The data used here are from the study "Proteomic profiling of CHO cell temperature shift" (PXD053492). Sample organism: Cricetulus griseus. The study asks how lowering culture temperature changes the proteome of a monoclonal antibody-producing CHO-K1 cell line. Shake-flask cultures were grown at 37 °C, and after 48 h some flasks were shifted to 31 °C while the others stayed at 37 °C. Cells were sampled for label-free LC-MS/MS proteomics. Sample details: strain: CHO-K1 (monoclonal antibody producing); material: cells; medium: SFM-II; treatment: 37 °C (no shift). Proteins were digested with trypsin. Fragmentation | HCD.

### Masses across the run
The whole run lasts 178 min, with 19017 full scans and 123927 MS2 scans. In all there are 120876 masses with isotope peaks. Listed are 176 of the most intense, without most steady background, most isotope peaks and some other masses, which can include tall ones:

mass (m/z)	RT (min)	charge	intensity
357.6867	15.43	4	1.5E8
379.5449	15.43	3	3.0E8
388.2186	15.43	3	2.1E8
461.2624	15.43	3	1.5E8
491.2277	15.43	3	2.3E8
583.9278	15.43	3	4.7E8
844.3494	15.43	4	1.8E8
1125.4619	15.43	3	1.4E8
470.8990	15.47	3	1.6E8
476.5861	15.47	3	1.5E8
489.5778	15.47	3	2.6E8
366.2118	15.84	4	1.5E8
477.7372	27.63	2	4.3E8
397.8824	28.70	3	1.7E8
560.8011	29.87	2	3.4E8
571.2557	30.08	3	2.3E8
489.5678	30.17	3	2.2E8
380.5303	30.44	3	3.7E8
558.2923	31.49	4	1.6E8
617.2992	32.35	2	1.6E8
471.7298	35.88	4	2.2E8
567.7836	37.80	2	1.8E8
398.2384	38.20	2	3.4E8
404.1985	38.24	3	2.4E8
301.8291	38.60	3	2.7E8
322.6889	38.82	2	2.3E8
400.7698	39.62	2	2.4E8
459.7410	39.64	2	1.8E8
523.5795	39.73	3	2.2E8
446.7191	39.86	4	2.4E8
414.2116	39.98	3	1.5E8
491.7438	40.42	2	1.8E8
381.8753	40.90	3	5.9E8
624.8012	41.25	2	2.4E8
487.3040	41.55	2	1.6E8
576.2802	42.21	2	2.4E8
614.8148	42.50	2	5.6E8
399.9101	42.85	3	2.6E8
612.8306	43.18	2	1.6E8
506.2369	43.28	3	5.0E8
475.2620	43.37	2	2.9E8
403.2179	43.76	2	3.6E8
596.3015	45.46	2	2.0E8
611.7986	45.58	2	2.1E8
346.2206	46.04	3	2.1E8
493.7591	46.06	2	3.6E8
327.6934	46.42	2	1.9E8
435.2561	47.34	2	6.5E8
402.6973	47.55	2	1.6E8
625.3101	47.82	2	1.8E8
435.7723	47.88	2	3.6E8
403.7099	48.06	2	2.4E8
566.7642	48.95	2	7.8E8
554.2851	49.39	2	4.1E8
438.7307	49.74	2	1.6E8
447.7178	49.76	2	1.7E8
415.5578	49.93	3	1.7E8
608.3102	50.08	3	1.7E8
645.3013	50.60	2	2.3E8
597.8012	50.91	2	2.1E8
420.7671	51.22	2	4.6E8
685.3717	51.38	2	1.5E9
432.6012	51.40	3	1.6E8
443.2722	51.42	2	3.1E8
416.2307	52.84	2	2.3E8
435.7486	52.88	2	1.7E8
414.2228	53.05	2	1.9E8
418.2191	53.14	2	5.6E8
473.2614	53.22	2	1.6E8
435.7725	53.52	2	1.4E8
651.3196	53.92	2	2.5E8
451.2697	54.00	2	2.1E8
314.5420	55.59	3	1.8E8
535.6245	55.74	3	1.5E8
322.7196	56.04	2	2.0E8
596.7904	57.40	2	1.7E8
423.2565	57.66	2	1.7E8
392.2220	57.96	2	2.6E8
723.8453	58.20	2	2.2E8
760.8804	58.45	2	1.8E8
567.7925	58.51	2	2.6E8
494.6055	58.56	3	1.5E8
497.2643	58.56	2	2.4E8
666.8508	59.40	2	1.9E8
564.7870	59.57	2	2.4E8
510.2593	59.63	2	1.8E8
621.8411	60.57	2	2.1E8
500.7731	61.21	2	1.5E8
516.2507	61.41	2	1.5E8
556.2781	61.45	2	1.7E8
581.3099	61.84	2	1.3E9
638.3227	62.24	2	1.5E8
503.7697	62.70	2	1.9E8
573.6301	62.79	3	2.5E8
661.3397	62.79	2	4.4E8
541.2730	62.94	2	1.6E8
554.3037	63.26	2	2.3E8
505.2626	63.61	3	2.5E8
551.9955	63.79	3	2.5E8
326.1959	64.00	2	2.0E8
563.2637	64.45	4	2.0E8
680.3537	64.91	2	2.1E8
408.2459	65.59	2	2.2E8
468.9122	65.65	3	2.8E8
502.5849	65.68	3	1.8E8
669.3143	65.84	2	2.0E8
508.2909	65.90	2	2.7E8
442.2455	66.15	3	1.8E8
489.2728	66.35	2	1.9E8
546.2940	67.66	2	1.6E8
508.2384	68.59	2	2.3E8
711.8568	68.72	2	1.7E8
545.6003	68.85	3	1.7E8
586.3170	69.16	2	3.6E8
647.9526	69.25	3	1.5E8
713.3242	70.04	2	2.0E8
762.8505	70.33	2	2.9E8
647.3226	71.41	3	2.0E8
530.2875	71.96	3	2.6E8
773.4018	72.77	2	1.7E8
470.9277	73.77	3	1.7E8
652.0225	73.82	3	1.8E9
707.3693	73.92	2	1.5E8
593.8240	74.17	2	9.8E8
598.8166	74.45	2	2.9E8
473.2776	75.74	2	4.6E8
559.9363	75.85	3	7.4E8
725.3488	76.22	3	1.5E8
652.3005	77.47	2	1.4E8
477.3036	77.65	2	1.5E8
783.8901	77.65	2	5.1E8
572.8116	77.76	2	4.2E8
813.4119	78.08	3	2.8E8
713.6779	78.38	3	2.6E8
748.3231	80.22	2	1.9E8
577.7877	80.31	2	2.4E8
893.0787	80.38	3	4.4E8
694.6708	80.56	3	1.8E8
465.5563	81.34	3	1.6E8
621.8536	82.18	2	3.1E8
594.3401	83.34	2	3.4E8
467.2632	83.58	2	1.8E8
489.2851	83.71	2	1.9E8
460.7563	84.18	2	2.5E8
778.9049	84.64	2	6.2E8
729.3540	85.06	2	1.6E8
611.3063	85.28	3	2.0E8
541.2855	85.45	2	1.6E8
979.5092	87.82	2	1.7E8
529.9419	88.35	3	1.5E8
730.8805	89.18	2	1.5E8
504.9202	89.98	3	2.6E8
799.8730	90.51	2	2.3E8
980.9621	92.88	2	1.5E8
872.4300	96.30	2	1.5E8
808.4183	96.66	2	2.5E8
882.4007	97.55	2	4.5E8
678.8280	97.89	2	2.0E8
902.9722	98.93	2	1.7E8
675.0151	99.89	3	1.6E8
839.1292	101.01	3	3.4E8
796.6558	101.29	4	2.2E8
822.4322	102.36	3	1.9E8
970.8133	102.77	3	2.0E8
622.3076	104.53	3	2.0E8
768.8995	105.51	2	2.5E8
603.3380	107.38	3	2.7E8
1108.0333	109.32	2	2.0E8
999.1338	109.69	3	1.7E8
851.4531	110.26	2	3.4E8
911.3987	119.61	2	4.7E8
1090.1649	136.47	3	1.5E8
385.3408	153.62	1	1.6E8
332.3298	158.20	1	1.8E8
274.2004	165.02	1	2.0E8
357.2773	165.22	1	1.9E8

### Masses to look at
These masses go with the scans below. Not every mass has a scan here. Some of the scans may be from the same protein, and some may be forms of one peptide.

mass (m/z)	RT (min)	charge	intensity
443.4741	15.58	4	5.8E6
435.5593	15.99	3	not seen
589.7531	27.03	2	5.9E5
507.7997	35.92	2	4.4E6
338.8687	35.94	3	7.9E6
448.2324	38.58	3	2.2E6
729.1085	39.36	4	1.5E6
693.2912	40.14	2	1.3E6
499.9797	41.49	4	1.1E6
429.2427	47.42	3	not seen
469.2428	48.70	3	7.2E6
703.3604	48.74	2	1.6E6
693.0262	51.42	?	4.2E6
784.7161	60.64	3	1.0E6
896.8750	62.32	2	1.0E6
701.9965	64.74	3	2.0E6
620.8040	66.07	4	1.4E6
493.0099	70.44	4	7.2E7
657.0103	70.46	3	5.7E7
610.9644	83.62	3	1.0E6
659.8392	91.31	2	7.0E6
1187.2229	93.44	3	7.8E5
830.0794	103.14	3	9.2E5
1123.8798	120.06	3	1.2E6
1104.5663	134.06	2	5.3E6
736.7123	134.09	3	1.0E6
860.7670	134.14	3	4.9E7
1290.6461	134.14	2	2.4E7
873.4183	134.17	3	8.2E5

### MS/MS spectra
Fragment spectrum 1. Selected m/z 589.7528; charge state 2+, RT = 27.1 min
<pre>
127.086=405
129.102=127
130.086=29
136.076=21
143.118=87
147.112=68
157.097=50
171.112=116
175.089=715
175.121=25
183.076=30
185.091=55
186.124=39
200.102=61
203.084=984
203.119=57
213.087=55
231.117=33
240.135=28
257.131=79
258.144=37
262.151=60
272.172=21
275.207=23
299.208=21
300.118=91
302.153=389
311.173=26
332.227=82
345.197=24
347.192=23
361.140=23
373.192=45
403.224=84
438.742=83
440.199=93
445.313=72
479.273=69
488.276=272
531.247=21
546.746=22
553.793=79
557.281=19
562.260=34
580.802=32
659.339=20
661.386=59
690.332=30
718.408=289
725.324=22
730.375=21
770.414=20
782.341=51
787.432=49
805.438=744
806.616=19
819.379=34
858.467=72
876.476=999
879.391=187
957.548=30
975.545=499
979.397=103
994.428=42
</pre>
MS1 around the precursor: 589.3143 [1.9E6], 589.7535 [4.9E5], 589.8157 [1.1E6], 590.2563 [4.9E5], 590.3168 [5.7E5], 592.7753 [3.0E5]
Interpretation: SPDPGYANDSR
Reliability: 0.90
Alternatives: none
Protein: R3H and coiled-coil domain-containing protein 1 (R3hcc1, A0A9J7KEL6)
Fragment matches: 175.121 [y1] | 262.151 [y2] | 562.260 [y5] | 725.324 [y6] | 782.341 [y7] | 879.391 [y8] | 440.199 [y8++] | 994.428 [y9] | 185.091 [b2] | 300.118 [b3] | 157.097 [a2] | 136.076 [imm Y]
Further peaks fit a co-eluting peptide: AMVASGSELGKK (2+, m/z 589.31): 147.112 [y1] | 203.084 [b2] | 275.207 [y2] | 302.153 [b3] | 332.227 [y3] | 373.192 [b4] | 445.313 [y4] | 661.386 [y6] | 718.408 [y7] | 805.438 [y8] | 876.476 [y9] | 975.545 [y10]

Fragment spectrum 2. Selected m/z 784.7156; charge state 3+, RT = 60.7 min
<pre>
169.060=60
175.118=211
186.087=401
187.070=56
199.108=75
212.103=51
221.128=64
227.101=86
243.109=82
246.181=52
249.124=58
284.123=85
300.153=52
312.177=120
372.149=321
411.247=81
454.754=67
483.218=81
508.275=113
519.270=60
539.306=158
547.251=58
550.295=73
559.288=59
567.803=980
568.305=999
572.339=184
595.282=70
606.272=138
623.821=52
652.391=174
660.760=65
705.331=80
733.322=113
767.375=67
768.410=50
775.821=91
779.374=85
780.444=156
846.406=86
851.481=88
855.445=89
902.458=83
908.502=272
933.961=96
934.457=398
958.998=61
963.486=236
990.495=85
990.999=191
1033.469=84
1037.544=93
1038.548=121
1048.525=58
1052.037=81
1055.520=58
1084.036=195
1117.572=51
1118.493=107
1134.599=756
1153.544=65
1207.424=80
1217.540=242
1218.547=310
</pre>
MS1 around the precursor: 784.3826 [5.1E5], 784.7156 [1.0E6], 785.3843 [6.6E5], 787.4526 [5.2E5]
Interpretation: NAGEIGEM(+15.99)KDGVPEGAQLQVHR selected as M+1
Reliability: 0.99
Alternatives: none
Protein: a variant or close relative of Y box protein 3 (A0A8C2M9T2)
Fragment matches: 175.118 [y1] | 312.177 [y2] | 411.247 [y3] | 539.306 [y4] | 652.391 [y5] | 780.444 [y6] | 851.481 [y7] | 908.502 [y8] | 454.754 [y8++] | 1037.544 [y9] | 519.270 [y9++] | 1134.599 [y10] | 567.803 [y10++] | 933.961 [y17++] | 990.495 [y18++] | 186.087 [b2] | 243.109 [b3] | 372.149 [b4] | 1118.493 [b11] | 1217.540 [b12] | 1117.572 [y10-NH3] | 559.288 [y10-NH3++] | 169.060 [b2-NH3] | 1153.544 [b12-CH4SO] | 187.070 [int(GE)] | 199.108 [int(PE-CO)] | 227.101 [int(PE)] | 284.123 [int(PEG)] | 300.153 [int(GEI)] | 483.218 [int(PEGAQ)] | 568.305 [y10++ iso1] | 934.457 [y17++ iso1] | 990.999 [y18++ iso1] | 1038.548 [y9 iso1] | 1218.547 [b12 iso1]

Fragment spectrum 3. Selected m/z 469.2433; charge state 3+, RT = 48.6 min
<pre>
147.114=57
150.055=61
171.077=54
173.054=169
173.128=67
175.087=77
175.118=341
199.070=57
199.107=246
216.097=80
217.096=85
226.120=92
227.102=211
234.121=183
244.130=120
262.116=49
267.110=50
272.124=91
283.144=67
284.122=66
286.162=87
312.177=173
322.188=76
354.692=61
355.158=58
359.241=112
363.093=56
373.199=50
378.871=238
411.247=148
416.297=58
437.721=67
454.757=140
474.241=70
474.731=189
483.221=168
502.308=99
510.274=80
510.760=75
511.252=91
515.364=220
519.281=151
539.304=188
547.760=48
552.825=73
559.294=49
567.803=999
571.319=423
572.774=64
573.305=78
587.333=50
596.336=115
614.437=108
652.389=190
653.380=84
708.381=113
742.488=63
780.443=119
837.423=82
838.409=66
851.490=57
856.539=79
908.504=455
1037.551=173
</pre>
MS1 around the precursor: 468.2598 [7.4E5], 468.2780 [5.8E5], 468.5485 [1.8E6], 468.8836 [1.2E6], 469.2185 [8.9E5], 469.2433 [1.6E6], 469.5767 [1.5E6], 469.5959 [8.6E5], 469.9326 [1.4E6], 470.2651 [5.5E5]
Interpretation: DGVPEGAQLQVHR
Reliability: 0.99
Alternatives: none
Protein: Y box protein 3 (A0A8C2M9T2)
Fragment matches: 175.118 [y1] | 312.177 [y2] | 411.247 [y3] | 539.304 [y4] | 652.389 [y5] | 780.443 [y6] | 851.490 [y7] | 908.504 [y8] | 454.757 [y8++] | 1037.551 [y9] | 519.281 [y9++] | 567.803 [y10++] | 378.871 [y10+++] | 173.054 [b2] | 272.124 [b3] | 510.274 [y9-H2O++] | 510.760 [y9-NH3++] | 559.294 [y10-NH3++] | 244.130 [a3] | 199.107 [int(PE-CO)] | 227.102 [int(PE)] | 284.122 [int(PEG)] | 355.158 [int(PEGA)] | 483.221 [int(PEGAQ)]
Further peaks fit a co-eluting peptide: TNSTFNQVVLKR (3+, m/z 469.60): 216.097 [b2] | 416.297 [y3] | 515.364 [y4] | 614.437 [y5] | 742.488 [y6] | 856.539 [y7]

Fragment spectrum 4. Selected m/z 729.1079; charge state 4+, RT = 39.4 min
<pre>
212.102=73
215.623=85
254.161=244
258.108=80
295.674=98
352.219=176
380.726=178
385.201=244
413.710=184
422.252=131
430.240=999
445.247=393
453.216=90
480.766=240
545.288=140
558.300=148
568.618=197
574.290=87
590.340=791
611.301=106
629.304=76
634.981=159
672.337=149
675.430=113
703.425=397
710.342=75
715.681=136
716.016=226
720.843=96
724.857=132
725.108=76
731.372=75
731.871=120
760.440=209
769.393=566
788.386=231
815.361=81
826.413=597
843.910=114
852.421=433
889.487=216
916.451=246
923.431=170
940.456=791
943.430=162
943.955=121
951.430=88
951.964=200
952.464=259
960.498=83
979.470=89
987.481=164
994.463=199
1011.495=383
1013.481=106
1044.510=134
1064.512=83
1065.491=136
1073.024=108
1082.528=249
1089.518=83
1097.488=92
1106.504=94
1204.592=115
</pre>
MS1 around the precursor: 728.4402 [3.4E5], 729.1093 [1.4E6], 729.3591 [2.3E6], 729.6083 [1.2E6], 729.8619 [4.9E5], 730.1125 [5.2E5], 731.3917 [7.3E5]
Interpretation: PRPAPAIGEAEDKENQQAANGPNQPSAR
Reliability: 0.99
Alternatives: none
Protein: Y box protein 3 (A0A8C2M9T2)
Fragment matches: 430.240 [y4] | 215.623 [y4++] | 558.300 [y5] | 672.337 [y6] | 769.393 [y7] | 385.201 [y7++] | 826.413 [y8] | 413.710 [y8++] | 940.456 [y9] | 1011.495 [y10] | 1082.528 [y11] | 254.161 [b2] | 422.252 [b4] | 590.340 [b6] | 295.674 [b6++] | 703.425 [b7] | 352.219 [b7++] | 760.440 [b8] | 380.726 [b8++] | 889.487 [b9] | 445.247 [b9++] | 480.766 [b10++] | 545.288 [b11++] | 1204.592 [b12] | 731.372 [b14++] | 788.386 [b15++] | 852.421 [b16++] | 568.618 [b16+++] | 916.451 [b17++] | 611.301 [b17+++] | 951.964 [b18++] | 634.981 [b18+++] | 987.481 [b19++] | 1044.510 [b20++] | 1073.024 [b21++] | 715.681 [b21+++] | 923.431 [y9-NH3] | 994.463 [y10-NH3] | 1064.512 [y11-H2O] | 1065.491 [y11-NH3] | 1097.488 [y21-NH3++] | 843.910 [b16-NH3++] | 675.430 [a7] | 724.857 [p-NH3++++] | 212.102 [int(PN)] | 258.108 [int(GEA)] | 716.016 [b21+++ iso1] | 725.108 [p-NH3++++ iso1] | 731.871 [b14++ iso1] | 952.464 [b18++ iso1]

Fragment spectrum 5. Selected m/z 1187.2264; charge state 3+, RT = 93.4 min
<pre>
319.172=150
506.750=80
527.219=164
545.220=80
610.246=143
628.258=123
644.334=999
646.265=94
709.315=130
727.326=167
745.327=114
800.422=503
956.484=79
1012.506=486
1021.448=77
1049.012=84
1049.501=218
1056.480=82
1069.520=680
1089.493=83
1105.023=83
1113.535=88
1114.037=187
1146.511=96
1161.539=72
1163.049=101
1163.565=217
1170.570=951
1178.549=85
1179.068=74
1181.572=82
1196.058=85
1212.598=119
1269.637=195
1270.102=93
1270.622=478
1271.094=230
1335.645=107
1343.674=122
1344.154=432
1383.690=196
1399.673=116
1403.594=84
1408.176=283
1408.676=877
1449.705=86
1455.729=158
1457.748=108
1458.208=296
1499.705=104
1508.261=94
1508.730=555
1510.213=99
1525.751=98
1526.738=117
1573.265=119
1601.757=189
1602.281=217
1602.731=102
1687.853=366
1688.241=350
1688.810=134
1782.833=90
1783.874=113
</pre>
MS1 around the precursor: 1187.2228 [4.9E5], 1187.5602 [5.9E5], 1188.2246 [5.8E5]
Interpretation: SVGDGETVEFDVVEGEKGAEAANVTGPDGVPVEGSR
Reliability: 0.99
Alternatives: none
Protein: Y box protein 3 (A0A8C2M9T2)
Fragment matches: 319.172 [y3] | 644.334 [y6] | 800.422 [y8] | 1012.506 [y10] | 506.750 [y10++] | 1069.520 [y11] | 1170.570 [y12] | 1269.637 [y13] | 1383.690 [y14] | 1525.751 [y16] | 1782.833 [y19] | 1049.012 [y22++] | 1113.535 [y23++] | 1163.049 [y24++] | 1212.598 [y25++] | 1270.102 [y26++] | 1343.674 [y27++] | 1408.176 [y28++] | 545.220 [b6] | 646.265 [b7] | 745.327 [b8] | 1021.448 [b10] | 1508.730 [y16-NH3] | 1105.023 [y23-NH3++] | 1399.673 [y28-NH3++] | 1499.705 [y30-NH3++] | 527.219 [b6-H2O] | 628.258 [b7-H2O] | 727.326 [b8-H2O] | 1181.572 [p-NH3+++] | 1114.037 [y23++ iso1] | 1408.676 [y28++ iso1]

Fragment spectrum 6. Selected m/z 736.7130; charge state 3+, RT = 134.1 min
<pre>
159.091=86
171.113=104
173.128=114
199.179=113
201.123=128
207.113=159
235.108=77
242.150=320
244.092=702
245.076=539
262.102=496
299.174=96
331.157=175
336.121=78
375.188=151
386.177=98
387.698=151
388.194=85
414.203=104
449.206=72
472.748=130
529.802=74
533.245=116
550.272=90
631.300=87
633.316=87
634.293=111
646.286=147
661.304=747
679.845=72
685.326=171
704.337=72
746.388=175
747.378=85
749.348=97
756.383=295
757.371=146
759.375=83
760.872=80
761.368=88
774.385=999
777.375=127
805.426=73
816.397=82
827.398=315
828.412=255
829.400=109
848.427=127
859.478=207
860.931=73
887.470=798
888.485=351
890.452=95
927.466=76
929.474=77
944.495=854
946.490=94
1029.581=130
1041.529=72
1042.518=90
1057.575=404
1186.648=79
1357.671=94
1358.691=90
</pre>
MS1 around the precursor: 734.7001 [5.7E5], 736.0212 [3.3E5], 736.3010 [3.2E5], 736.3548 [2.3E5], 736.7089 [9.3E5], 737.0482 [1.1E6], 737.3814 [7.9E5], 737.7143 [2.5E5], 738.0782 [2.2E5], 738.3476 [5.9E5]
Interpretation: RNDFQLIGIQDGYLSLLQD
Reliability: 0.99
Alternatives: none
Protein: Eukaryotic translation initiation factor 5A (Eif5a, A0A8C2MWQ9)
Fragment matches: 262.102 [y2] | 375.188 [y3] | 386.177 [b3] | 533.245 [b4] | 661.304 [b5] | 331.157 [b5++] | 774.385 [b6] | 387.698 [b6++] | 887.470 [b7] | 944.495 [b8] | 472.748 [b8++] | 1057.575 [b9] | 1357.671 [b12] | 760.872 [b13++] | 860.931 [b15++] | 244.092 [y2-H2O] | 245.076 [y2-NH3] | 890.452 [y8-H2O] | 756.383 [b6-H2O] | 757.371 [b6-NH3] | 927.466 [b8-NH3] | 746.388 [a6] | 859.478 [a7] | 1029.581 [a9] | 171.113 [int(IG)] | 173.128 [int(LS-CO)] | 201.123 [int(LS)] | 242.150 [int(QL)] | 336.121 [int(DGY)] | 761.368 [b13++ iso1]

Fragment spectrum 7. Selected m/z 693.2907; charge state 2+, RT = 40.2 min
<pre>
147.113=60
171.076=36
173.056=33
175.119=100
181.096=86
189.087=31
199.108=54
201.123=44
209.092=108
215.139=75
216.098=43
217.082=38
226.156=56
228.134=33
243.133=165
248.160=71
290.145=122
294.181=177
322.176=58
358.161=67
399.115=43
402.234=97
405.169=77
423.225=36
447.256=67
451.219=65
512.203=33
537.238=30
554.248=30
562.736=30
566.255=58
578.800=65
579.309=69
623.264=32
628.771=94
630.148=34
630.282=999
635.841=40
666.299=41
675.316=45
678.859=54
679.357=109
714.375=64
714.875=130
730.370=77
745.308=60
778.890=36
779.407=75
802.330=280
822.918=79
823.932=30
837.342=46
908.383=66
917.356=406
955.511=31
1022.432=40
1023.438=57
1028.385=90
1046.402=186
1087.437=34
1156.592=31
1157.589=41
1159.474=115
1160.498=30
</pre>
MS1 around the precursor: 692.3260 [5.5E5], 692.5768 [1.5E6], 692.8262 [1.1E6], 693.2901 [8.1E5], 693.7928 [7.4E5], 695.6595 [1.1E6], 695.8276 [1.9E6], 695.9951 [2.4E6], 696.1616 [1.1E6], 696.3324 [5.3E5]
Interpretation: EPLEDGDPQDDR
Reliability: 0.99
Alternatives: none
Protein: Periodic tryptophan protein 1 homolog (Pwp1, A0A061IJD6)
Fragment matches: 175.119 [y1] | 290.145 [y2] | 405.169 [y3] | 630.282 [y5] | 745.308 [y6] | 802.330 [y7] | 917.356 [y8] | 1046.402 [y9] | 1159.474 [y10] | 628.771 [y11++] | 1028.385 [y9-H2O] | 209.092 [b2-H2O] | 322.176 [b3-H2O] | 451.219 [b4-H2O] | 623.264 [b6-H2O] | 199.108 [a2] | 215.139 [int(LE-CO)] | 243.133 [int(LE)] | 358.161 [int(LED)]
Further peaks fit a co-eluting peptide: GDLNHQGDANTSEASLGSGPKPADAQTK (4+, m/z 692.33): 147.113 [y1] | 173.056 [b2] | 248.160 [y2] | 447.256 [y4] | 537.238 [b5] | 730.370 [y7] | 837.342 [b8] | 908.383 [b9] | 955.511 [y9] | 1022.432 [b10] | 1156.592 [y12]

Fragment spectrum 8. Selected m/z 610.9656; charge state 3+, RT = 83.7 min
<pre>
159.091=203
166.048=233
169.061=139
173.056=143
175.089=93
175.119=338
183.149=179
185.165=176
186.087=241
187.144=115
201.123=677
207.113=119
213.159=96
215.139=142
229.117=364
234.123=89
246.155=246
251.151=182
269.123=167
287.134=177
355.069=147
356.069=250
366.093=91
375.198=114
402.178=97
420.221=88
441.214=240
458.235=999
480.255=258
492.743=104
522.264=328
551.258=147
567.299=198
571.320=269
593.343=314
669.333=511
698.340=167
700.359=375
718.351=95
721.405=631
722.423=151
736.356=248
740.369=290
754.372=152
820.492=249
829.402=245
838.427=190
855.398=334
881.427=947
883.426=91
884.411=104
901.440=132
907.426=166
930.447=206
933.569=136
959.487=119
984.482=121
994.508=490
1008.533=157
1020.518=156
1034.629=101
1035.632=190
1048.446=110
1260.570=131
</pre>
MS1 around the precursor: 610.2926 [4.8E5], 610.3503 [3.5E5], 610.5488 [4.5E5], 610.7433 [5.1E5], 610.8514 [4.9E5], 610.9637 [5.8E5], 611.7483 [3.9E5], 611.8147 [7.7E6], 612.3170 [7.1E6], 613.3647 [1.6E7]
Interpretation: IHLDTSSFTEELPGER
Reliability: 0.99
Alternatives: none
Protein: R3H and coiled-coil domain-containing protein 1 (R3hcc1, A0A9J7KEL6)
Fragment matches: 175.119 [y1] | 458.235 [y4] | 571.320 [y5] | 700.359 [y6] | 829.402 [y7] | 930.447 [y8] | 251.151 [b2] | 754.372 [b7] | 901.440 [b8] | 1260.570 [b11] | 287.134 [y2-NH3] | 441.214 [y4-NH3] | 736.356 [b7-H2O] | 883.426 [b8-H2O] | 984.482 [b9-H2O] | 492.743 [b9-H2O++]
Further peaks fit a co-eluting peptide: DIIC(+57.02)QIAYAR (2+, m/z 611.81): 229.117 [b2] | 246.155 [y2] | 480.255 [y4] | 593.343 [y5] | 881.427 [y7] | 994.508 [y8]

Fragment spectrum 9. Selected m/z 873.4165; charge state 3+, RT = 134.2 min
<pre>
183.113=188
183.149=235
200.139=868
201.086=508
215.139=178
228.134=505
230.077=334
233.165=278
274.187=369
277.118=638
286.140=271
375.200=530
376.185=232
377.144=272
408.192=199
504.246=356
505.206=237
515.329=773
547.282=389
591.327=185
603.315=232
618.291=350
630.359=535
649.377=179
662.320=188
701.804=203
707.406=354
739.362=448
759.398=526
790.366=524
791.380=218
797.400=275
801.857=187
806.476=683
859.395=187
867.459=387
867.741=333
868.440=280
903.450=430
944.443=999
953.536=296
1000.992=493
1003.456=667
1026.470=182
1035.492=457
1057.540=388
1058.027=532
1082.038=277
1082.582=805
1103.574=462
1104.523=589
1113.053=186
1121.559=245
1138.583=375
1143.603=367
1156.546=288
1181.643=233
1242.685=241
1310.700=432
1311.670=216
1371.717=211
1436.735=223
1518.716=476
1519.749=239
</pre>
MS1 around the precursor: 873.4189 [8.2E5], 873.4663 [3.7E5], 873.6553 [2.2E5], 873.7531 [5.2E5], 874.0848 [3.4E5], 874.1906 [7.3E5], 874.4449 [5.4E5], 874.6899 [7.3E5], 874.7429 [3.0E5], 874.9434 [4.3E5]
Interpretation: NDFQLIGIQDGYLSLLQDSGEVR with a calcium ion in place of two protons (+37.947 Da); the site is not settled
Reliability: 0.90
Alternatives: none
Protein: Eukaryotic translation initiation factor 5A (Eif5a, A0A8C2MWQ9)
Fragment matches: 274.187 [y2] | 547.282 [y5] | 662.320 [y6] | 790.366 [y7] | 903.450 [y8] | 1103.574 [y10] | 1436.735 [y13] | 859.395 [y15++] | 944.443 [y17++] | 1000.992 [y18++] | 1057.540 [y19++] | 1121.559 [y20++] | 230.077 [b2] | 377.144 [b3] | 505.206 [b4] | 618.291 [b5] | 1113.053 [y20-NH3++] | 867.741 [p-NH3+++] | 286.140 [int(GEV)] | 504.246 [int(DFQL)]

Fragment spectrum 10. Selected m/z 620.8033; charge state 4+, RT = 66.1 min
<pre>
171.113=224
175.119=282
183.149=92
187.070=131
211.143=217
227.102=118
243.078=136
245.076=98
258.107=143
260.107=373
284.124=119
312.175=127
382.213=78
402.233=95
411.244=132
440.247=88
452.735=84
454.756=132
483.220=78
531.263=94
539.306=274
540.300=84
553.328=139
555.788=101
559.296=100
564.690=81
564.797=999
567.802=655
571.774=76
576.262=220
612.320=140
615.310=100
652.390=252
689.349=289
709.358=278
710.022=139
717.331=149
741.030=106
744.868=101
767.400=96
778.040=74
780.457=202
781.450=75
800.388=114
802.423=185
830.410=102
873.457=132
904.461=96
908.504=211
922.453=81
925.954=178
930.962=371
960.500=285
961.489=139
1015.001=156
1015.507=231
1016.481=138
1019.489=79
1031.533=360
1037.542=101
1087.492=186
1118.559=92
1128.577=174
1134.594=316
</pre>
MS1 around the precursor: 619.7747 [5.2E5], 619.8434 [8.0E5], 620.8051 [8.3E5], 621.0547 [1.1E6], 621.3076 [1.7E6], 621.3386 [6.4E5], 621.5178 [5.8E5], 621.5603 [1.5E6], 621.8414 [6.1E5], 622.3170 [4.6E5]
Against scan 3, this peptide measures about 1074.48 Da heavier. The peaks in common include scan 3's y3, y4, y5, y6, y8, y8++, y9 and y10++.
Interpretation: MQAGEIGEMKDGVPEGAQLQVHR
Reliability: 0.99
Alternatives: none
Protein: Y box protein 3 (A0A8C2M9T2)
Fragment matches: 175.119 [y1] | 312.175 [y2] | 411.244 [y3] | 539.306 [y4] | 652.390 [y5] | 780.457 [y6] | 908.504 [y8] | 454.756 [y8++] | 1037.542 [y9] | 1134.594 [y10] | 567.802 [y10++] | 767.400 [y14++] | 925.954 [y17++] | 741.030 [y21+++] | 260.107 [b2] | 382.213 [y6-NH3++] | 559.296 [y10-NH3++] | 243.078 [b2-NH3] | 258.107 [int(AGE)] | 284.124 [int(PEG)] | 483.220 [int(PEGAQ)]
Further peaks fit a co-eluting peptide: LPASALLGEENK (2+, m/z 621.34): 211.143 [b2] | 440.247 [b5] | 576.262 [y5] | 689.349 [y6] | 802.423 [y7] | 960.500 [y9] | 1031.533 [y10]

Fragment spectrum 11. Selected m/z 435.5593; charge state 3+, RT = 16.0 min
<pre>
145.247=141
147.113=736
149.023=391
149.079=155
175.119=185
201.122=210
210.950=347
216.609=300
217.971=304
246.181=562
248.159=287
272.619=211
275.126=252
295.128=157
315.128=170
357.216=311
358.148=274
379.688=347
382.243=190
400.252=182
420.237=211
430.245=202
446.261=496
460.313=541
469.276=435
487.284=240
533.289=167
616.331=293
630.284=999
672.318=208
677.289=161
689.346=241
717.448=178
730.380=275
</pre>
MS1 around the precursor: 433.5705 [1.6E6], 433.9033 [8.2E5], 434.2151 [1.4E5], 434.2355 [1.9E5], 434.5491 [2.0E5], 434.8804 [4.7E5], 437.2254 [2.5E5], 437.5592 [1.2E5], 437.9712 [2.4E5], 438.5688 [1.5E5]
Interpretation: KGITSENEAEVK
Reliability: 0.99
Alternatives: none
Protein: Wolframin (Wfs1, G3GWD5)
Fragment matches: 147.113 [y1] | 246.181 [y2] | 446.261 [y4] | 689.346 [y6] | 400.252 [b4] | 487.284 [b5] | 616.331 [b6] | 730.380 [b7] | 357.216 [y3-H2O] | 672.318 [y6-NH3] | 382.243 [b4-H2O] | 469.276 [b5-H2O] | 315.128 [int(NEA)]

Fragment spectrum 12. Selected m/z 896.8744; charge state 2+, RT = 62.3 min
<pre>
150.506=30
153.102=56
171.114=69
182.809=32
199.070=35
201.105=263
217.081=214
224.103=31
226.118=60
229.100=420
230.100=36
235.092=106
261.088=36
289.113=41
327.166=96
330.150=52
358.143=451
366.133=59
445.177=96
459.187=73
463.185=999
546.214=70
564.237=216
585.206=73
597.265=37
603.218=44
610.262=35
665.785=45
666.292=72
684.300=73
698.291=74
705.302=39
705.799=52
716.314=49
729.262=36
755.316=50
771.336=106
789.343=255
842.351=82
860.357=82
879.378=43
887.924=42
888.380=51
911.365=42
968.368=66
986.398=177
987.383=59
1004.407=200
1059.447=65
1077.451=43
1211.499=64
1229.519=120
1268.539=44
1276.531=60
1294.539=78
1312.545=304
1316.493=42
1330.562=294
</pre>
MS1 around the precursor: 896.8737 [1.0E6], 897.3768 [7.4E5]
Interpretation: GLSGSGPC(+57.02)GSGSPQTPMES
Reliability: 0.90
Alternatives: none
Protein: Periodic tryptophan protein 1 homolog (Pwp1, A0A061IJD6)
Fragment matches: 235.092 [y2] | 366.133 [y3] | 463.185 [y4] | 564.237 [y5] | 789.343 [y7] | 1077.451 [y11] | 171.114 [b2] | 860.357 [b10] | 1004.407 [b12] | 1229.519 [b14] | 1330.562 [b15] | 217.081 [y2-H2O] | 445.177 [y4-H2O] | 771.336 [y7-H2O] | 1059.447 [y11-H2O] | 153.102 [b2-H2O] | 698.291 [b8-H2O] | 755.316 [b9-H2O] | 842.351 [b10-H2O] | 986.398 [b12-H2O] | 1211.499 [b14-H2O] | 1312.545 [b15-H2O] | 201.105 [int(PM-CO)] | 226.118 [int(PQ)] | 229.100 [int(PM)] | 261.088 [int(ME)] | 289.113 [int(SGSG)] | 327.166 [int(PQT)] | 330.150 [int(TPM)] | 358.143 [int(PME)] | 459.187 [int(TPME)] | 684.300 [int(PQTPME)]

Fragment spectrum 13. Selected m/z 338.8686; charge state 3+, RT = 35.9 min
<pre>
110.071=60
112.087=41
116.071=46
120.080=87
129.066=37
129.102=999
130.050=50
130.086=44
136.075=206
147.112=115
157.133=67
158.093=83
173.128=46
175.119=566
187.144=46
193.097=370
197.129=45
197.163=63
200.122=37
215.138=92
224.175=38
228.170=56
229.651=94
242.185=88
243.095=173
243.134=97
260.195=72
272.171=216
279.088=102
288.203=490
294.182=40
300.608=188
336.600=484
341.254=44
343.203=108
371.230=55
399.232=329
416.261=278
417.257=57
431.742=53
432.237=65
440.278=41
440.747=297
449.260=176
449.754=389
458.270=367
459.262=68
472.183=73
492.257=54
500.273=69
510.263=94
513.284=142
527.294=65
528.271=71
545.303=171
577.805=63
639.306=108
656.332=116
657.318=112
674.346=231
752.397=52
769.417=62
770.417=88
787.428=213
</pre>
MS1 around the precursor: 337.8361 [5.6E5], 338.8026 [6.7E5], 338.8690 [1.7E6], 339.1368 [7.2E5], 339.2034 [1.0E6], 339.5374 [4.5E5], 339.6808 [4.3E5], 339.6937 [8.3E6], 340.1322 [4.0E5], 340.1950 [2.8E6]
Interpretation: VKLEEQLR
Reliability: 0.99
Alternatives: none
Protein: GrpE protein homolog (I79_002045, G3GWC4)
Fragment matches: 175.119 [y1] | 288.203 [y2] | 416.261 [y3] | 545.303 [y4] | 674.346 [y5] | 787.428 [y6] | 458.270 [y7++] | 228.170 [b2] | 341.254 [b3] | 158.093 [y1-NH3] | 399.232 [y3-NH3] | 200.122 [y3-NH3++] | 527.294 [y4-H2O] | 528.271 [y4-NH3] | 656.332 [y5-H2O] | 657.318 [y5-NH3] | 769.417 [y6-H2O] | 449.260 [y7-H2O++] | 449.754 [y7-NH3++] | 215.138 [int(LE-CO)] | 242.185 [int(KL)] | 243.134 [int(LE)] | 371.230 [int(KLE)] | 500.273 [int(KLEE)] | 112.087 [imm R-NH3]

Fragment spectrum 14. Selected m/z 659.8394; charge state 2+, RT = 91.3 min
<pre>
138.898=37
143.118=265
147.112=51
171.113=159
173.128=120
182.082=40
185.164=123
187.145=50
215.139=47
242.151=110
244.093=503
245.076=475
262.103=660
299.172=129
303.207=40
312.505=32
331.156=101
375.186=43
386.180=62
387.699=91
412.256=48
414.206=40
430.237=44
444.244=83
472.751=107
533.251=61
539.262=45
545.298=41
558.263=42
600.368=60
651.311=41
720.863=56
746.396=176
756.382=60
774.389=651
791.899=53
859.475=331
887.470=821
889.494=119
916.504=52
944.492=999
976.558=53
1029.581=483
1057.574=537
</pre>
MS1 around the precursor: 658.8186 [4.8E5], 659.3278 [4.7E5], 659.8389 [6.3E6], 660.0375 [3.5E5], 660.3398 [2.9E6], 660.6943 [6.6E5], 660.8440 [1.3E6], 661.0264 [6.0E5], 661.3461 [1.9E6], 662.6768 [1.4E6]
Compared with scan 6, this peptide measures about 889.45 Da lighter. The peaks in common include scan 6's b6, b6++, b7, b8, b8++, b9, y2 and y3.
Interpretation: RNDFQLIGIQD
Reliability: 0.99
Alternatives: none
Protein: Eukaryotic translation initiation factor 5A (Eif5a, A0A8C2MWQ9)
Fragment matches: 262.103 [y2] | 375.186 [y3] | 545.298 [y5] | 386.180 [b3] | 533.251 [b4] | 331.156 [b5++] | 774.389 [b6] | 387.699 [b6++] | 887.470 [b7] | 444.244 [b7++] | 944.492 [b8] | 472.751 [b8++] | 1057.574 [b9] | 244.093 [y2-H2O] | 245.076 [y2-NH3] | 414.206 [y4-H2O] | 756.382 [b6-H2O] | 746.396 [a6] | 859.475 [a7] | 916.504 [a8] | 1029.581 [a9] | 143.118 [int(IG-CO)] | 171.113 [int(IG)] | 242.151 [int(QL)] | 299.172 [int(GIQ)] | 412.256 [int(QLIG)]

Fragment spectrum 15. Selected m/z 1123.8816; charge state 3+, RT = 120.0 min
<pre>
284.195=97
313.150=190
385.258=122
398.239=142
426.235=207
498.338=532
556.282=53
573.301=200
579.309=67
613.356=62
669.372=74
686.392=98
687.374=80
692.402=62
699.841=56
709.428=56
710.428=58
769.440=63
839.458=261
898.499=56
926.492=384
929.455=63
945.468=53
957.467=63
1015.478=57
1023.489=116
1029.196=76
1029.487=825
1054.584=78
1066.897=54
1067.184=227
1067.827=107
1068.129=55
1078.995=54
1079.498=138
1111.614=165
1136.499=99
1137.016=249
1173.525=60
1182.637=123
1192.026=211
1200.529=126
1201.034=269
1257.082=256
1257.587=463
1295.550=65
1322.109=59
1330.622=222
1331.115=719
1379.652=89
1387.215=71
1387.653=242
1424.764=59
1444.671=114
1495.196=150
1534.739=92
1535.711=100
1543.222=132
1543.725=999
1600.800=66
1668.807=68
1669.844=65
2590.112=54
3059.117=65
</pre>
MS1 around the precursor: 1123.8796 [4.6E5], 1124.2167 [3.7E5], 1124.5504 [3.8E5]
Interpretation: GIIPTNLFLQ(+0.98)DEDEDEDELAGKSPEDLPLR
Reliability: 0.75
Alternatives: something else (0.25)
Protein: Wolframin (Wfs1, G3GWD5), if the peptide is right
Fragment matches: 385.258 [y3] | 498.338 [y4] | 613.356 [y5] | 839.458 [y7] | 926.492 [y8] | 1054.584 [y9] | 1111.614 [y10] | 1182.637 [y11] | 1424.764 [y13] | 1078.995 [y19++] | 1136.499 [y20++] | 1201.034 [y21++] | 1257.587 [y22++] | 1331.115 [y23++] | 1387.653 [y24++] | 1444.671 [y25++] | 1495.196 [y26++] | 1543.725 [y27++] | 1029.487 [y27+++] | 1067.184 [y28+++] | 284.195 [b3] | 709.428 [b7] | 1192.026 [y21-H2O++] | 1322.109 [y23-H2O++] | 1534.739 [y27-H2O++] | 579.309 [b6-NH3] | 692.402 [b7-NH3] | 1257.082 [b23-H2O++] | 313.150 [int(PTN)] | 426.235 [int(IPTN)] | 573.301 [int(PTNLF)] | 686.392 [int(PTNLFL)] | 1079.498 [y19++ iso1]

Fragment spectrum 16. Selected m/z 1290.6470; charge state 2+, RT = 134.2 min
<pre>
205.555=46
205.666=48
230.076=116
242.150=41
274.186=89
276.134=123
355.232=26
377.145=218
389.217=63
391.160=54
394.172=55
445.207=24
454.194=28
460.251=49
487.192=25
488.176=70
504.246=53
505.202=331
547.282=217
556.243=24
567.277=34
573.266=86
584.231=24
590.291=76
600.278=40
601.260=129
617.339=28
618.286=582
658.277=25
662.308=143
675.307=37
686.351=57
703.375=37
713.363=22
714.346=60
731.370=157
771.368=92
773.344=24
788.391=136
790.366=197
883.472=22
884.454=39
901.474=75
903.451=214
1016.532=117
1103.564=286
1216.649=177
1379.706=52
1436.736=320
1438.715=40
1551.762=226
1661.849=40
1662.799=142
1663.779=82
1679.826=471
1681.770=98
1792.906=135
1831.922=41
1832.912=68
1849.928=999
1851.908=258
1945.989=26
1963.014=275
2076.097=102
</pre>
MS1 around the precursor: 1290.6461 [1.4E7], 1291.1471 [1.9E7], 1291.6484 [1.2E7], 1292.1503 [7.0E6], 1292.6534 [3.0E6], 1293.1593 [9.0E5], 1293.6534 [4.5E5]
Against scan 9, this peptide measures about 37.95 Da lighter. Shared peaks include scan 9's b5, y2, y5, y6, y7, y8, y10 and y13.
Interpretation: NDFQLIGIQDGYLSLLQDSGEVR
Reliability: 0.99
Alternatives: none
Protein: Eukaryotic translation initiation factor 5A (Eif5a, A0A8C2MWQ9)
Fragment matches: 274.186 [y2] | 460.251 [y4] | 547.282 [y5] | 662.308 [y6] | 790.366 [y7] | 903.451 [y8] | 1016.532 [y9] | 1103.564 [y10] | 1216.649 [y11] | 1379.706 [y12] | 1436.736 [y13] | 1551.762 [y14] | 1679.826 [y15] | 1792.906 [y16] | 1849.928 [y17] | 1963.014 [y18] | 2076.097 [y19] | 230.076 [b2] | 377.145 [b3] | 505.202 [b4] | 618.286 [b5] | 731.370 [b6] | 788.391 [b7] | 901.474 [b8] | 773.344 [y7-NH3] | 1662.799 [y15-NH3] | 1831.922 [y17-H2O] | 1832.912 [y17-NH3] | 1945.989 [y18-NH3] | 487.192 [b4-H2O] | 488.176 [b4-NH3] | 600.278 [b5-H2O] | 601.260 [b5-NH3] | 713.363 [b6-H2O] | 714.346 [b6-NH3] | 771.368 [b7-NH3] | 883.472 [b8-H2O] | 884.454 [b8-NH3] | 590.291 [a5] | 703.375 [a6] | 242.150 [int(QL)] | 276.134 [int(FQ)] | 355.232 [int(QLI)] | 389.217 [int(FQL)] | 391.160 [int(DFQ)] | 504.246 [int(DFQL)]

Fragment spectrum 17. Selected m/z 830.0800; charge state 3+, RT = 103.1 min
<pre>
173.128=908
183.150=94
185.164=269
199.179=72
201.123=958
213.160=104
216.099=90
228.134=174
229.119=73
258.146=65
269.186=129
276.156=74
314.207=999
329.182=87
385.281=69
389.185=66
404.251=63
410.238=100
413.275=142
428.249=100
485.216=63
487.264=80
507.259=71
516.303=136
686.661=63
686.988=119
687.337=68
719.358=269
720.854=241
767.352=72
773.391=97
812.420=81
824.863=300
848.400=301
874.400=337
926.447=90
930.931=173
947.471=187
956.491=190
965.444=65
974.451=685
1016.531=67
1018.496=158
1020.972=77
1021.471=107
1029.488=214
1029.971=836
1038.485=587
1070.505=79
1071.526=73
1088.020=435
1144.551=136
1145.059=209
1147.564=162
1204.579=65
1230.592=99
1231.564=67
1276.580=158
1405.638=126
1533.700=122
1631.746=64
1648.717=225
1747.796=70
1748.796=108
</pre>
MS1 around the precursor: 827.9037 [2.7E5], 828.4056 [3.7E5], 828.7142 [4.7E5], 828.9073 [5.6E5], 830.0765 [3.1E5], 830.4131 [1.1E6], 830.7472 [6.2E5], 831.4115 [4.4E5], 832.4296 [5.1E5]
Interpretation: SLLVQSLVDQEEEAVEGEEKEK
Reliability: 0.99
Alternatives: none
Protein: R3H and coiled-coil domain-containing protein 1 (R3hcc1, A0A9J7KEL6)
Fragment matches: 276.156 [y2] | 404.251 [y3] | 719.358 [y6] | 848.400 [y7] | 947.471 [y8] | 1018.496 [y9] | 1147.564 [y10] | 1276.580 [y11] | 1405.638 [y12] | 1533.700 [y13] | 767.352 [y13++] | 1648.717 [y14] | 824.863 [y14++] | 1747.796 [y15] | 874.400 [y15++] | 930.931 [y16++] | 974.451 [y17++] | 1038.485 [y18++] | 1088.020 [y19++] | 1144.551 [y20++] | 201.123 [b2] | 314.207 [b3] | 413.275 [b4] | 258.146 [y2-H2O] | 965.444 [y17-H2O++] | 1029.488 [y18-H2O++] | 1029.971 [y18-NH3++] | 173.128 [a2] | 385.281 [a4] | 185.164 [int(LV-CO)] | 213.160 [int(LV)] | 216.099 [int(QS)] | 228.134 [int(VQ)] | 229.119 [int(VE)] | 329.182 [int(QSL)] | 428.249 [int(LVQS)] | 1145.059 [y20++ iso1] | 1748.796 [y15 iso1]

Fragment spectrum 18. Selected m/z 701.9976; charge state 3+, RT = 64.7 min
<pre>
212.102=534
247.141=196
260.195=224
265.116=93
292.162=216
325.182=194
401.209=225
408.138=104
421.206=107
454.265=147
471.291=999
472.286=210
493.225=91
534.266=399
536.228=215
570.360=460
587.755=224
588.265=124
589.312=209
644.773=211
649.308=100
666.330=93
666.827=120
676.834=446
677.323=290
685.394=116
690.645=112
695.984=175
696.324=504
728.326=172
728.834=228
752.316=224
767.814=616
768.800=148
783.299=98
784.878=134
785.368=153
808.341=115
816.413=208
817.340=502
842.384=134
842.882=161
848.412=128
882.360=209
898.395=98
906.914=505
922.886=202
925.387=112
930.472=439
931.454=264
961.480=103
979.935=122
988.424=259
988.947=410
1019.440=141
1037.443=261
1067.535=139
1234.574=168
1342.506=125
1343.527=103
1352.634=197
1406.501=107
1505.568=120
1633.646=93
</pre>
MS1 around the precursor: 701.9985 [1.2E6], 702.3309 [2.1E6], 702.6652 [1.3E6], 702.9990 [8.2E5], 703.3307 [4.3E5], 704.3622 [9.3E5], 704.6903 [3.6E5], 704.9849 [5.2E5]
Interpretation: KYEDICPSTHNMDVPNIK
Reliability: 0.99
Alternatives: none
Protein: Eukaryotic translation initiation factor 5A (Eif5a, A0A8C2MWQ9)
Fragment matches: 260.195 [y2] | 471.291 [y4] | 570.360 [y5] | 685.394 [y6] | 816.413 [y7] | 930.472 [y8] | 1067.535 [y9] | 534.266 [y9++] | 1352.634 [y12] | 676.834 [y12++] | 728.326 [y13++] | 784.878 [y14++] | 842.384 [y15++] | 906.914 [y16++] | 988.424 [y17++] | 292.162 [b2] | 421.206 [b3] | 536.228 [b4] | 649.308 [b5] | 752.316 [b6] | 1037.443 [b9] | 587.755 [b10++] | 644.773 [b11++] | 767.814 [b13++] | 817.340 [b14++] | 922.886 [b16++] | 454.265 [y4-NH3] | 898.395 [y16-NH3++] | 979.935 [y17-NH3++] | 1019.440 [b9-H2O] | 808.341 [b14-H2O++] | 695.984 [p-H2O+++] | 696.324 [p-NH3+++] | 212.102 [int(PN)] | 325.182 [int(PNI)] | 408.138 [int(YED)] | 842.882 [y15++ iso1]

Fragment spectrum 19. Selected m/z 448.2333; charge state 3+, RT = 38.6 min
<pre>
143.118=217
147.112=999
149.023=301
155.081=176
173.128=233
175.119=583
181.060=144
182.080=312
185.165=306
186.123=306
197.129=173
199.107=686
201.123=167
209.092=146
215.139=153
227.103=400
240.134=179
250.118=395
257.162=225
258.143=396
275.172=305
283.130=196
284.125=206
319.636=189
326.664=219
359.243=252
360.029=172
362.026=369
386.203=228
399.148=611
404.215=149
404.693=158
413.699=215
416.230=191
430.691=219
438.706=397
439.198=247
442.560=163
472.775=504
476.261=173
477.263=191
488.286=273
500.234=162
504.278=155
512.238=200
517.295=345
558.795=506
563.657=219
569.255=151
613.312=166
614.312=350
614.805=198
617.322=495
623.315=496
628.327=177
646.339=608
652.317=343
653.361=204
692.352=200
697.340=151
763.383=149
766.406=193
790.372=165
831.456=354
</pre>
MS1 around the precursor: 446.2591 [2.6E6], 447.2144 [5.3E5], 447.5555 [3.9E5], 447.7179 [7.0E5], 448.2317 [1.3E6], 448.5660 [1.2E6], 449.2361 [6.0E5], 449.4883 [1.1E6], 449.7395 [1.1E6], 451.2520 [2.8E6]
Interpretation: PEGDLGKEIEQK
Reliability: 0.99
Alternatives: none
Protein: Eukaryotic translation initiation factor 5A (Eif5a, A0A8C2MWQ9)
Fragment matches: 147.112 [y1] | 275.172 [y2] | 404.215 [y3] | 517.295 [y4] | 646.339 [y5] | 831.456 [y7] | 416.230 [y7++] | 472.775 [y8++] | 558.795 [y10++] | 623.315 [y11++] | 227.103 [b2] | 284.125 [b3] | 399.148 [b4] | 512.238 [b5] | 569.255 [b6] | 697.340 [b7] | 413.699 [b8++] | 257.162 [y2-H2O] | 258.143 [y2-NH3] | 386.203 [y3-H2O] | 628.327 [y5-H2O] | 614.312 [y11-H2O++] | 614.805 [y11-NH3++] | 209.092 [b2-H2O] | 404.693 [b8-H2O++] | 199.107 [a2] | 442.560 [p-NH3+++] | 186.123 [int(GK)] | 500.234 [int(EIEQ)]

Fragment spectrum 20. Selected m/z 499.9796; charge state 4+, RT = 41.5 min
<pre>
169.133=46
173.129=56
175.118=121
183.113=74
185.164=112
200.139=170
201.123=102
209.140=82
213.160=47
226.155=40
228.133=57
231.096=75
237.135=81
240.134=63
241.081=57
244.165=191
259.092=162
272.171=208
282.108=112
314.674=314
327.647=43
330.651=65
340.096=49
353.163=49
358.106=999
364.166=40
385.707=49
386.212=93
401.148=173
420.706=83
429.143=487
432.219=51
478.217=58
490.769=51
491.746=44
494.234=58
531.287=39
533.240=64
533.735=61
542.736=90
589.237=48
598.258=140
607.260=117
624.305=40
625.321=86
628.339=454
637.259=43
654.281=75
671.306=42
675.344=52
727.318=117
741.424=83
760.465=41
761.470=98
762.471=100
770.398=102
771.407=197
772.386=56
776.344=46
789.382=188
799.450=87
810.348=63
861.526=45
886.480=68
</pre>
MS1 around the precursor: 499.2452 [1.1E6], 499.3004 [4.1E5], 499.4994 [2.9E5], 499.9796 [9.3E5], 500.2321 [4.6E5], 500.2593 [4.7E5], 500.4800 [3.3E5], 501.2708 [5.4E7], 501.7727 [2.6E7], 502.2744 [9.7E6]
Interpretation: QKN(+0.98)GQNLEEDLGHC(+57.02)EPK
Reliability: 0.65
Alternatives: Q(+0.98)KNGQNLEEDLGHC(+57.02)EPK (0.15); QKNGQN(+0.98)LEEDLGHC(+57.02)EPK (0.10); QKNGQ(+0.98)NLEEDLGHC(+57.02)EPK (0.05)
These differ only in where the modification sits.
Protein: GrpE protein homolog (I79_002045, G3GWC4)
Fragment matches for the leading candidate: 244.165 [y2] | 533.240 [y4] | 727.318 [y6] | 364.166 [y6++] | 420.706 [y7++] | 478.217 [y8++] | 542.736 [y9++] | 607.260 [y10++] | 671.306 [b6] | 226.155 [y2-H2O] | 533.735 [y9-H2O++] | 598.258 [y10-H2O++] | 776.344 [y13-NH3++] | 240.134 [b2-NH3] | 654.281 [b6-NH3] | 327.647 [b6-NH3++]

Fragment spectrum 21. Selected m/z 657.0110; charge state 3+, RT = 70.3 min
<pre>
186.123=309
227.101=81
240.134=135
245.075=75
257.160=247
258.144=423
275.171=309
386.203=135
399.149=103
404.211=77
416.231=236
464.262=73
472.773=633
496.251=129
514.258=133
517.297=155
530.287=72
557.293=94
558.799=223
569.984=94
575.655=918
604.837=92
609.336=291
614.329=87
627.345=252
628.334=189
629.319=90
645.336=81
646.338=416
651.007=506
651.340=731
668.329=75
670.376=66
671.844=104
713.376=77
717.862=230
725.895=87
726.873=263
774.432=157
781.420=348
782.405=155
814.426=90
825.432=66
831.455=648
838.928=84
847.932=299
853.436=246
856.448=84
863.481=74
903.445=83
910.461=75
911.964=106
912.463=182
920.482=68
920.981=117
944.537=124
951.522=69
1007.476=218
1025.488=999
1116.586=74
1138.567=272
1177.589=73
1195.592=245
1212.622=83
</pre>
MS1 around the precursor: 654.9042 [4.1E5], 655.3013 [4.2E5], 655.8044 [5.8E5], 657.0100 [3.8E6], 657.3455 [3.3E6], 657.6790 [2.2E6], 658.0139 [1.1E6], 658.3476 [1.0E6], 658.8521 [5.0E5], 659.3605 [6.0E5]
Against scan 19, the neutral mass is about 626.33 Da heavier. The peaks in common include scan 19's y2, y3, y4, y5, y7, y7++, y8++ and y10++. Moved by the same mass: that scan's b2 to 853.436 (b7 here), b3 to 910.461 (b8 here), b4 to 1025.488 (b9 here), b5 to 1138.567 (b10 here), b6 to 1195.592 (b11 here).
Interpretation: EDLRLPEGDLGKEIEQK
Reliability: 0.99
Alternatives: none
Protein: Eukaryotic translation initiation factor 5A (Eif5a, A0A8C2MWQ9)
Fragment matches: 275.171 [y2] | 404.211 [y3] | 517.297 [y4] | 646.338 [y5] | 774.432 [y6] | 831.455 [y7] | 416.231 [y7++] | 944.537 [y8] | 472.773 [y8++] | 530.287 [y9++] | 1116.586 [y10] | 558.799 [y10++] | 671.844 [y12++] | 575.655 [y15+++] | 245.075 [b2] | 514.258 [b4] | 627.345 [b5] | 853.436 [b7] | 910.461 [b8] | 1025.488 [b9] | 1138.567 [b10] | 1195.592 [b11] | 726.873 [b13++] | 847.932 [b15++] | 911.964 [b16++] | 257.160 [y2-H2O] | 258.144 [y2-NH3] | 386.203 [y3-H2O] | 628.334 [y5-H2O] | 814.426 [y7-NH3] | 464.262 [y8-NH3++] | 496.251 [b4-H2O] | 609.336 [b5-H2O] | 1007.476 [b9-H2O] | 1177.589 [b11-H2O] | 717.862 [b13-H2O++] | 838.928 [b15-H2O++] | 903.445 [b16-NH3++] | 651.007 [p-H2O+++] | 651.340 [p-NH3+++] | 186.123 [int(GK)] | 227.101 [int(PE)] | 399.149 [int(PEGD)] | 912.463 [b16++ iso1]

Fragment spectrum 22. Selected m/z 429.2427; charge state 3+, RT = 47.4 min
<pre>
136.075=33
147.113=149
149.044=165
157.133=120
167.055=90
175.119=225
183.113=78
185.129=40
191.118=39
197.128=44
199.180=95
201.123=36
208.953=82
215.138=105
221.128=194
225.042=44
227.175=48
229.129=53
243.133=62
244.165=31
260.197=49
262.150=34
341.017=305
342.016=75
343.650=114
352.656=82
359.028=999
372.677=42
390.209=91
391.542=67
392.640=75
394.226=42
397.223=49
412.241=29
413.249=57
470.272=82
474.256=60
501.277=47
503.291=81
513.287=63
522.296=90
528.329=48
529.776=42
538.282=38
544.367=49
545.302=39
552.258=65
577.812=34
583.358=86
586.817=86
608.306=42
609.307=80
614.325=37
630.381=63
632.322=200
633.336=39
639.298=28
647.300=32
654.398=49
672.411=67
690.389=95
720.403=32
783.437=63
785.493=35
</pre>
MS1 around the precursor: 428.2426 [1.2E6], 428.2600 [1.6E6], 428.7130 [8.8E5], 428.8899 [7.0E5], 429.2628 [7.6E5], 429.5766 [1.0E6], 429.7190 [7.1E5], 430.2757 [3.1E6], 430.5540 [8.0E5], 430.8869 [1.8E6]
Interpretation: LRAEIAEIQSR
Reliability: 0.99
Alternatives: none
Protein: RalA-binding protein 1 (Ralbp1, G3HZ30)
Fragment matches: 175.119 [y1] | 262.150 [y2] | 390.209 [y3] | 503.291 [y4] | 586.817 [y10++] | 470.272 [b4] | 583.358 [b5] | 654.398 [b6] | 783.437 [b7] | 614.325 [y5-H2O] | 577.812 [y10-H2O++]

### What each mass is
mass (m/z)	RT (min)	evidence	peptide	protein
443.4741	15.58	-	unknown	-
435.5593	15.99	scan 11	KGITSENEAEVK	Wfs1
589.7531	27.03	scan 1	SPDPGYANDSR	R3hcc1
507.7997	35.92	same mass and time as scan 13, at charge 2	VKLEEQLR	GrpE protein homolog (G3GWC4)
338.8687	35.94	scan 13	VKLEEQLR	GrpE protein homolog (G3GWC4)
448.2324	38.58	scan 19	PEGDLGKEIEQK	Eif5a
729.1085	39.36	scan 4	PRPAPAIGEAEDKENQQAANGPNQPSAR	Y box protein 3 (A0A8C2M9T2)
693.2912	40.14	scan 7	EPLEDGDPQDDR	Pwp1
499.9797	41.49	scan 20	QKN(+0.98)GQNLEEDLGHC(+57.02)EPK (site uncertain)	GrpE protein homolog (G3GWC4)
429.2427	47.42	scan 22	LRAEIAEIQSR	Ralbp1
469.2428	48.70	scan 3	DGVPEGAQLQVHR	Y box protein 3 (A0A8C2M9T2)
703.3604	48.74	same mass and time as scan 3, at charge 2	DGVPEGAQLQVHR	Y box protein 3 (A0A8C2M9T2)
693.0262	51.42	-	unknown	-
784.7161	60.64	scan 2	NAGEIGEM(+15.99)KDGVPEGAQLQVHR selected as M+1	a variant or close relative of Y box protein 3 (A0A8C2M9T2)
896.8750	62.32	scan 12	GLSGSGPC(+57.02)GSGSPQTPMES	Pwp1
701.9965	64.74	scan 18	KYEDICPSTHNMDVPNIK	Eif5a
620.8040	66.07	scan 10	MQAGEIGEMKDGVPEGAQLQVHR	Y box protein 3 (A0A8C2M9T2)
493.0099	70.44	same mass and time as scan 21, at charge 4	EDLRLPEGDLGKEIEQK	Eif5a
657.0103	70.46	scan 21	EDLRLPEGDLGKEIEQK	Eif5a
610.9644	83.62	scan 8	IHLDTSSFTEELPGER	R3hcc1
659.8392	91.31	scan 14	RNDFQLIGIQD	Eif5a
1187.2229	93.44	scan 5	SVGDGETVEFDVVEGEKGAEAANVTGPDGVPVEGSR	Y box protein 3 (A0A8C2M9T2)
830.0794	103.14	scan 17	SLLVQSLVDQEEEAVEGEEKEK	R3hcc1
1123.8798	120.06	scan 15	GIIPTNLFLQ(+0.98)DEDEDEDELAGKSPEDLPLR (uncertain)	Wfs1, if the peptide is right
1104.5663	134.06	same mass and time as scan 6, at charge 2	RNDFQLIGIQDGYLSLLQD	Eif5a
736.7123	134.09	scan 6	RNDFQLIGIQDGYLSLLQD	Eif5a
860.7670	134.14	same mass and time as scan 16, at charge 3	NDFQLIGIQDGYLSLLQDSGEVR	Eif5a
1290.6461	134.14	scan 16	NDFQLIGIQDGYLSLLQDSGEVR	Eif5a
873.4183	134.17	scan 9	NDFQLIGIQDGYLSLLQDSGEVR + a calcium ion in place of two protons (+37.947 Da) (site open)	Eif5a

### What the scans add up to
- Scans 1, 8 and 17: 3 peptides of R3H and coiled-coil domain-containing protein 1 (R3hcc1, A0A9J7KEL6). These scans cover residues 292-302, 340-361 and 462-477 of its 604 residues.
- Scans 2, 3, 4, 5 and 10: 5 peptides of Y box protein 3 (A0A8C2M9T2) or of its close relatives.
- Scans 6, 9, 14, 16, 18, 19 and 21: 6 peptides of Eukaryotic translation initiation factor 5A (Eif5a, A0A8C2MWQ9). These scans cover residues 68-126 of its 154 residues.
- Scans 7 and 12: 2 peptides of Periodic tryptophan protein 1 homolog (Pwp1, A0A061IJD6). These scans cover residues 73-84 and 482-500 of its 500 residues.
- Scans 13 and 20: 2 peptides of GrpE protein homolog (I79_002045, G3GWC4). These scans cover residues 88-104 and 119-126 of its 271 residues.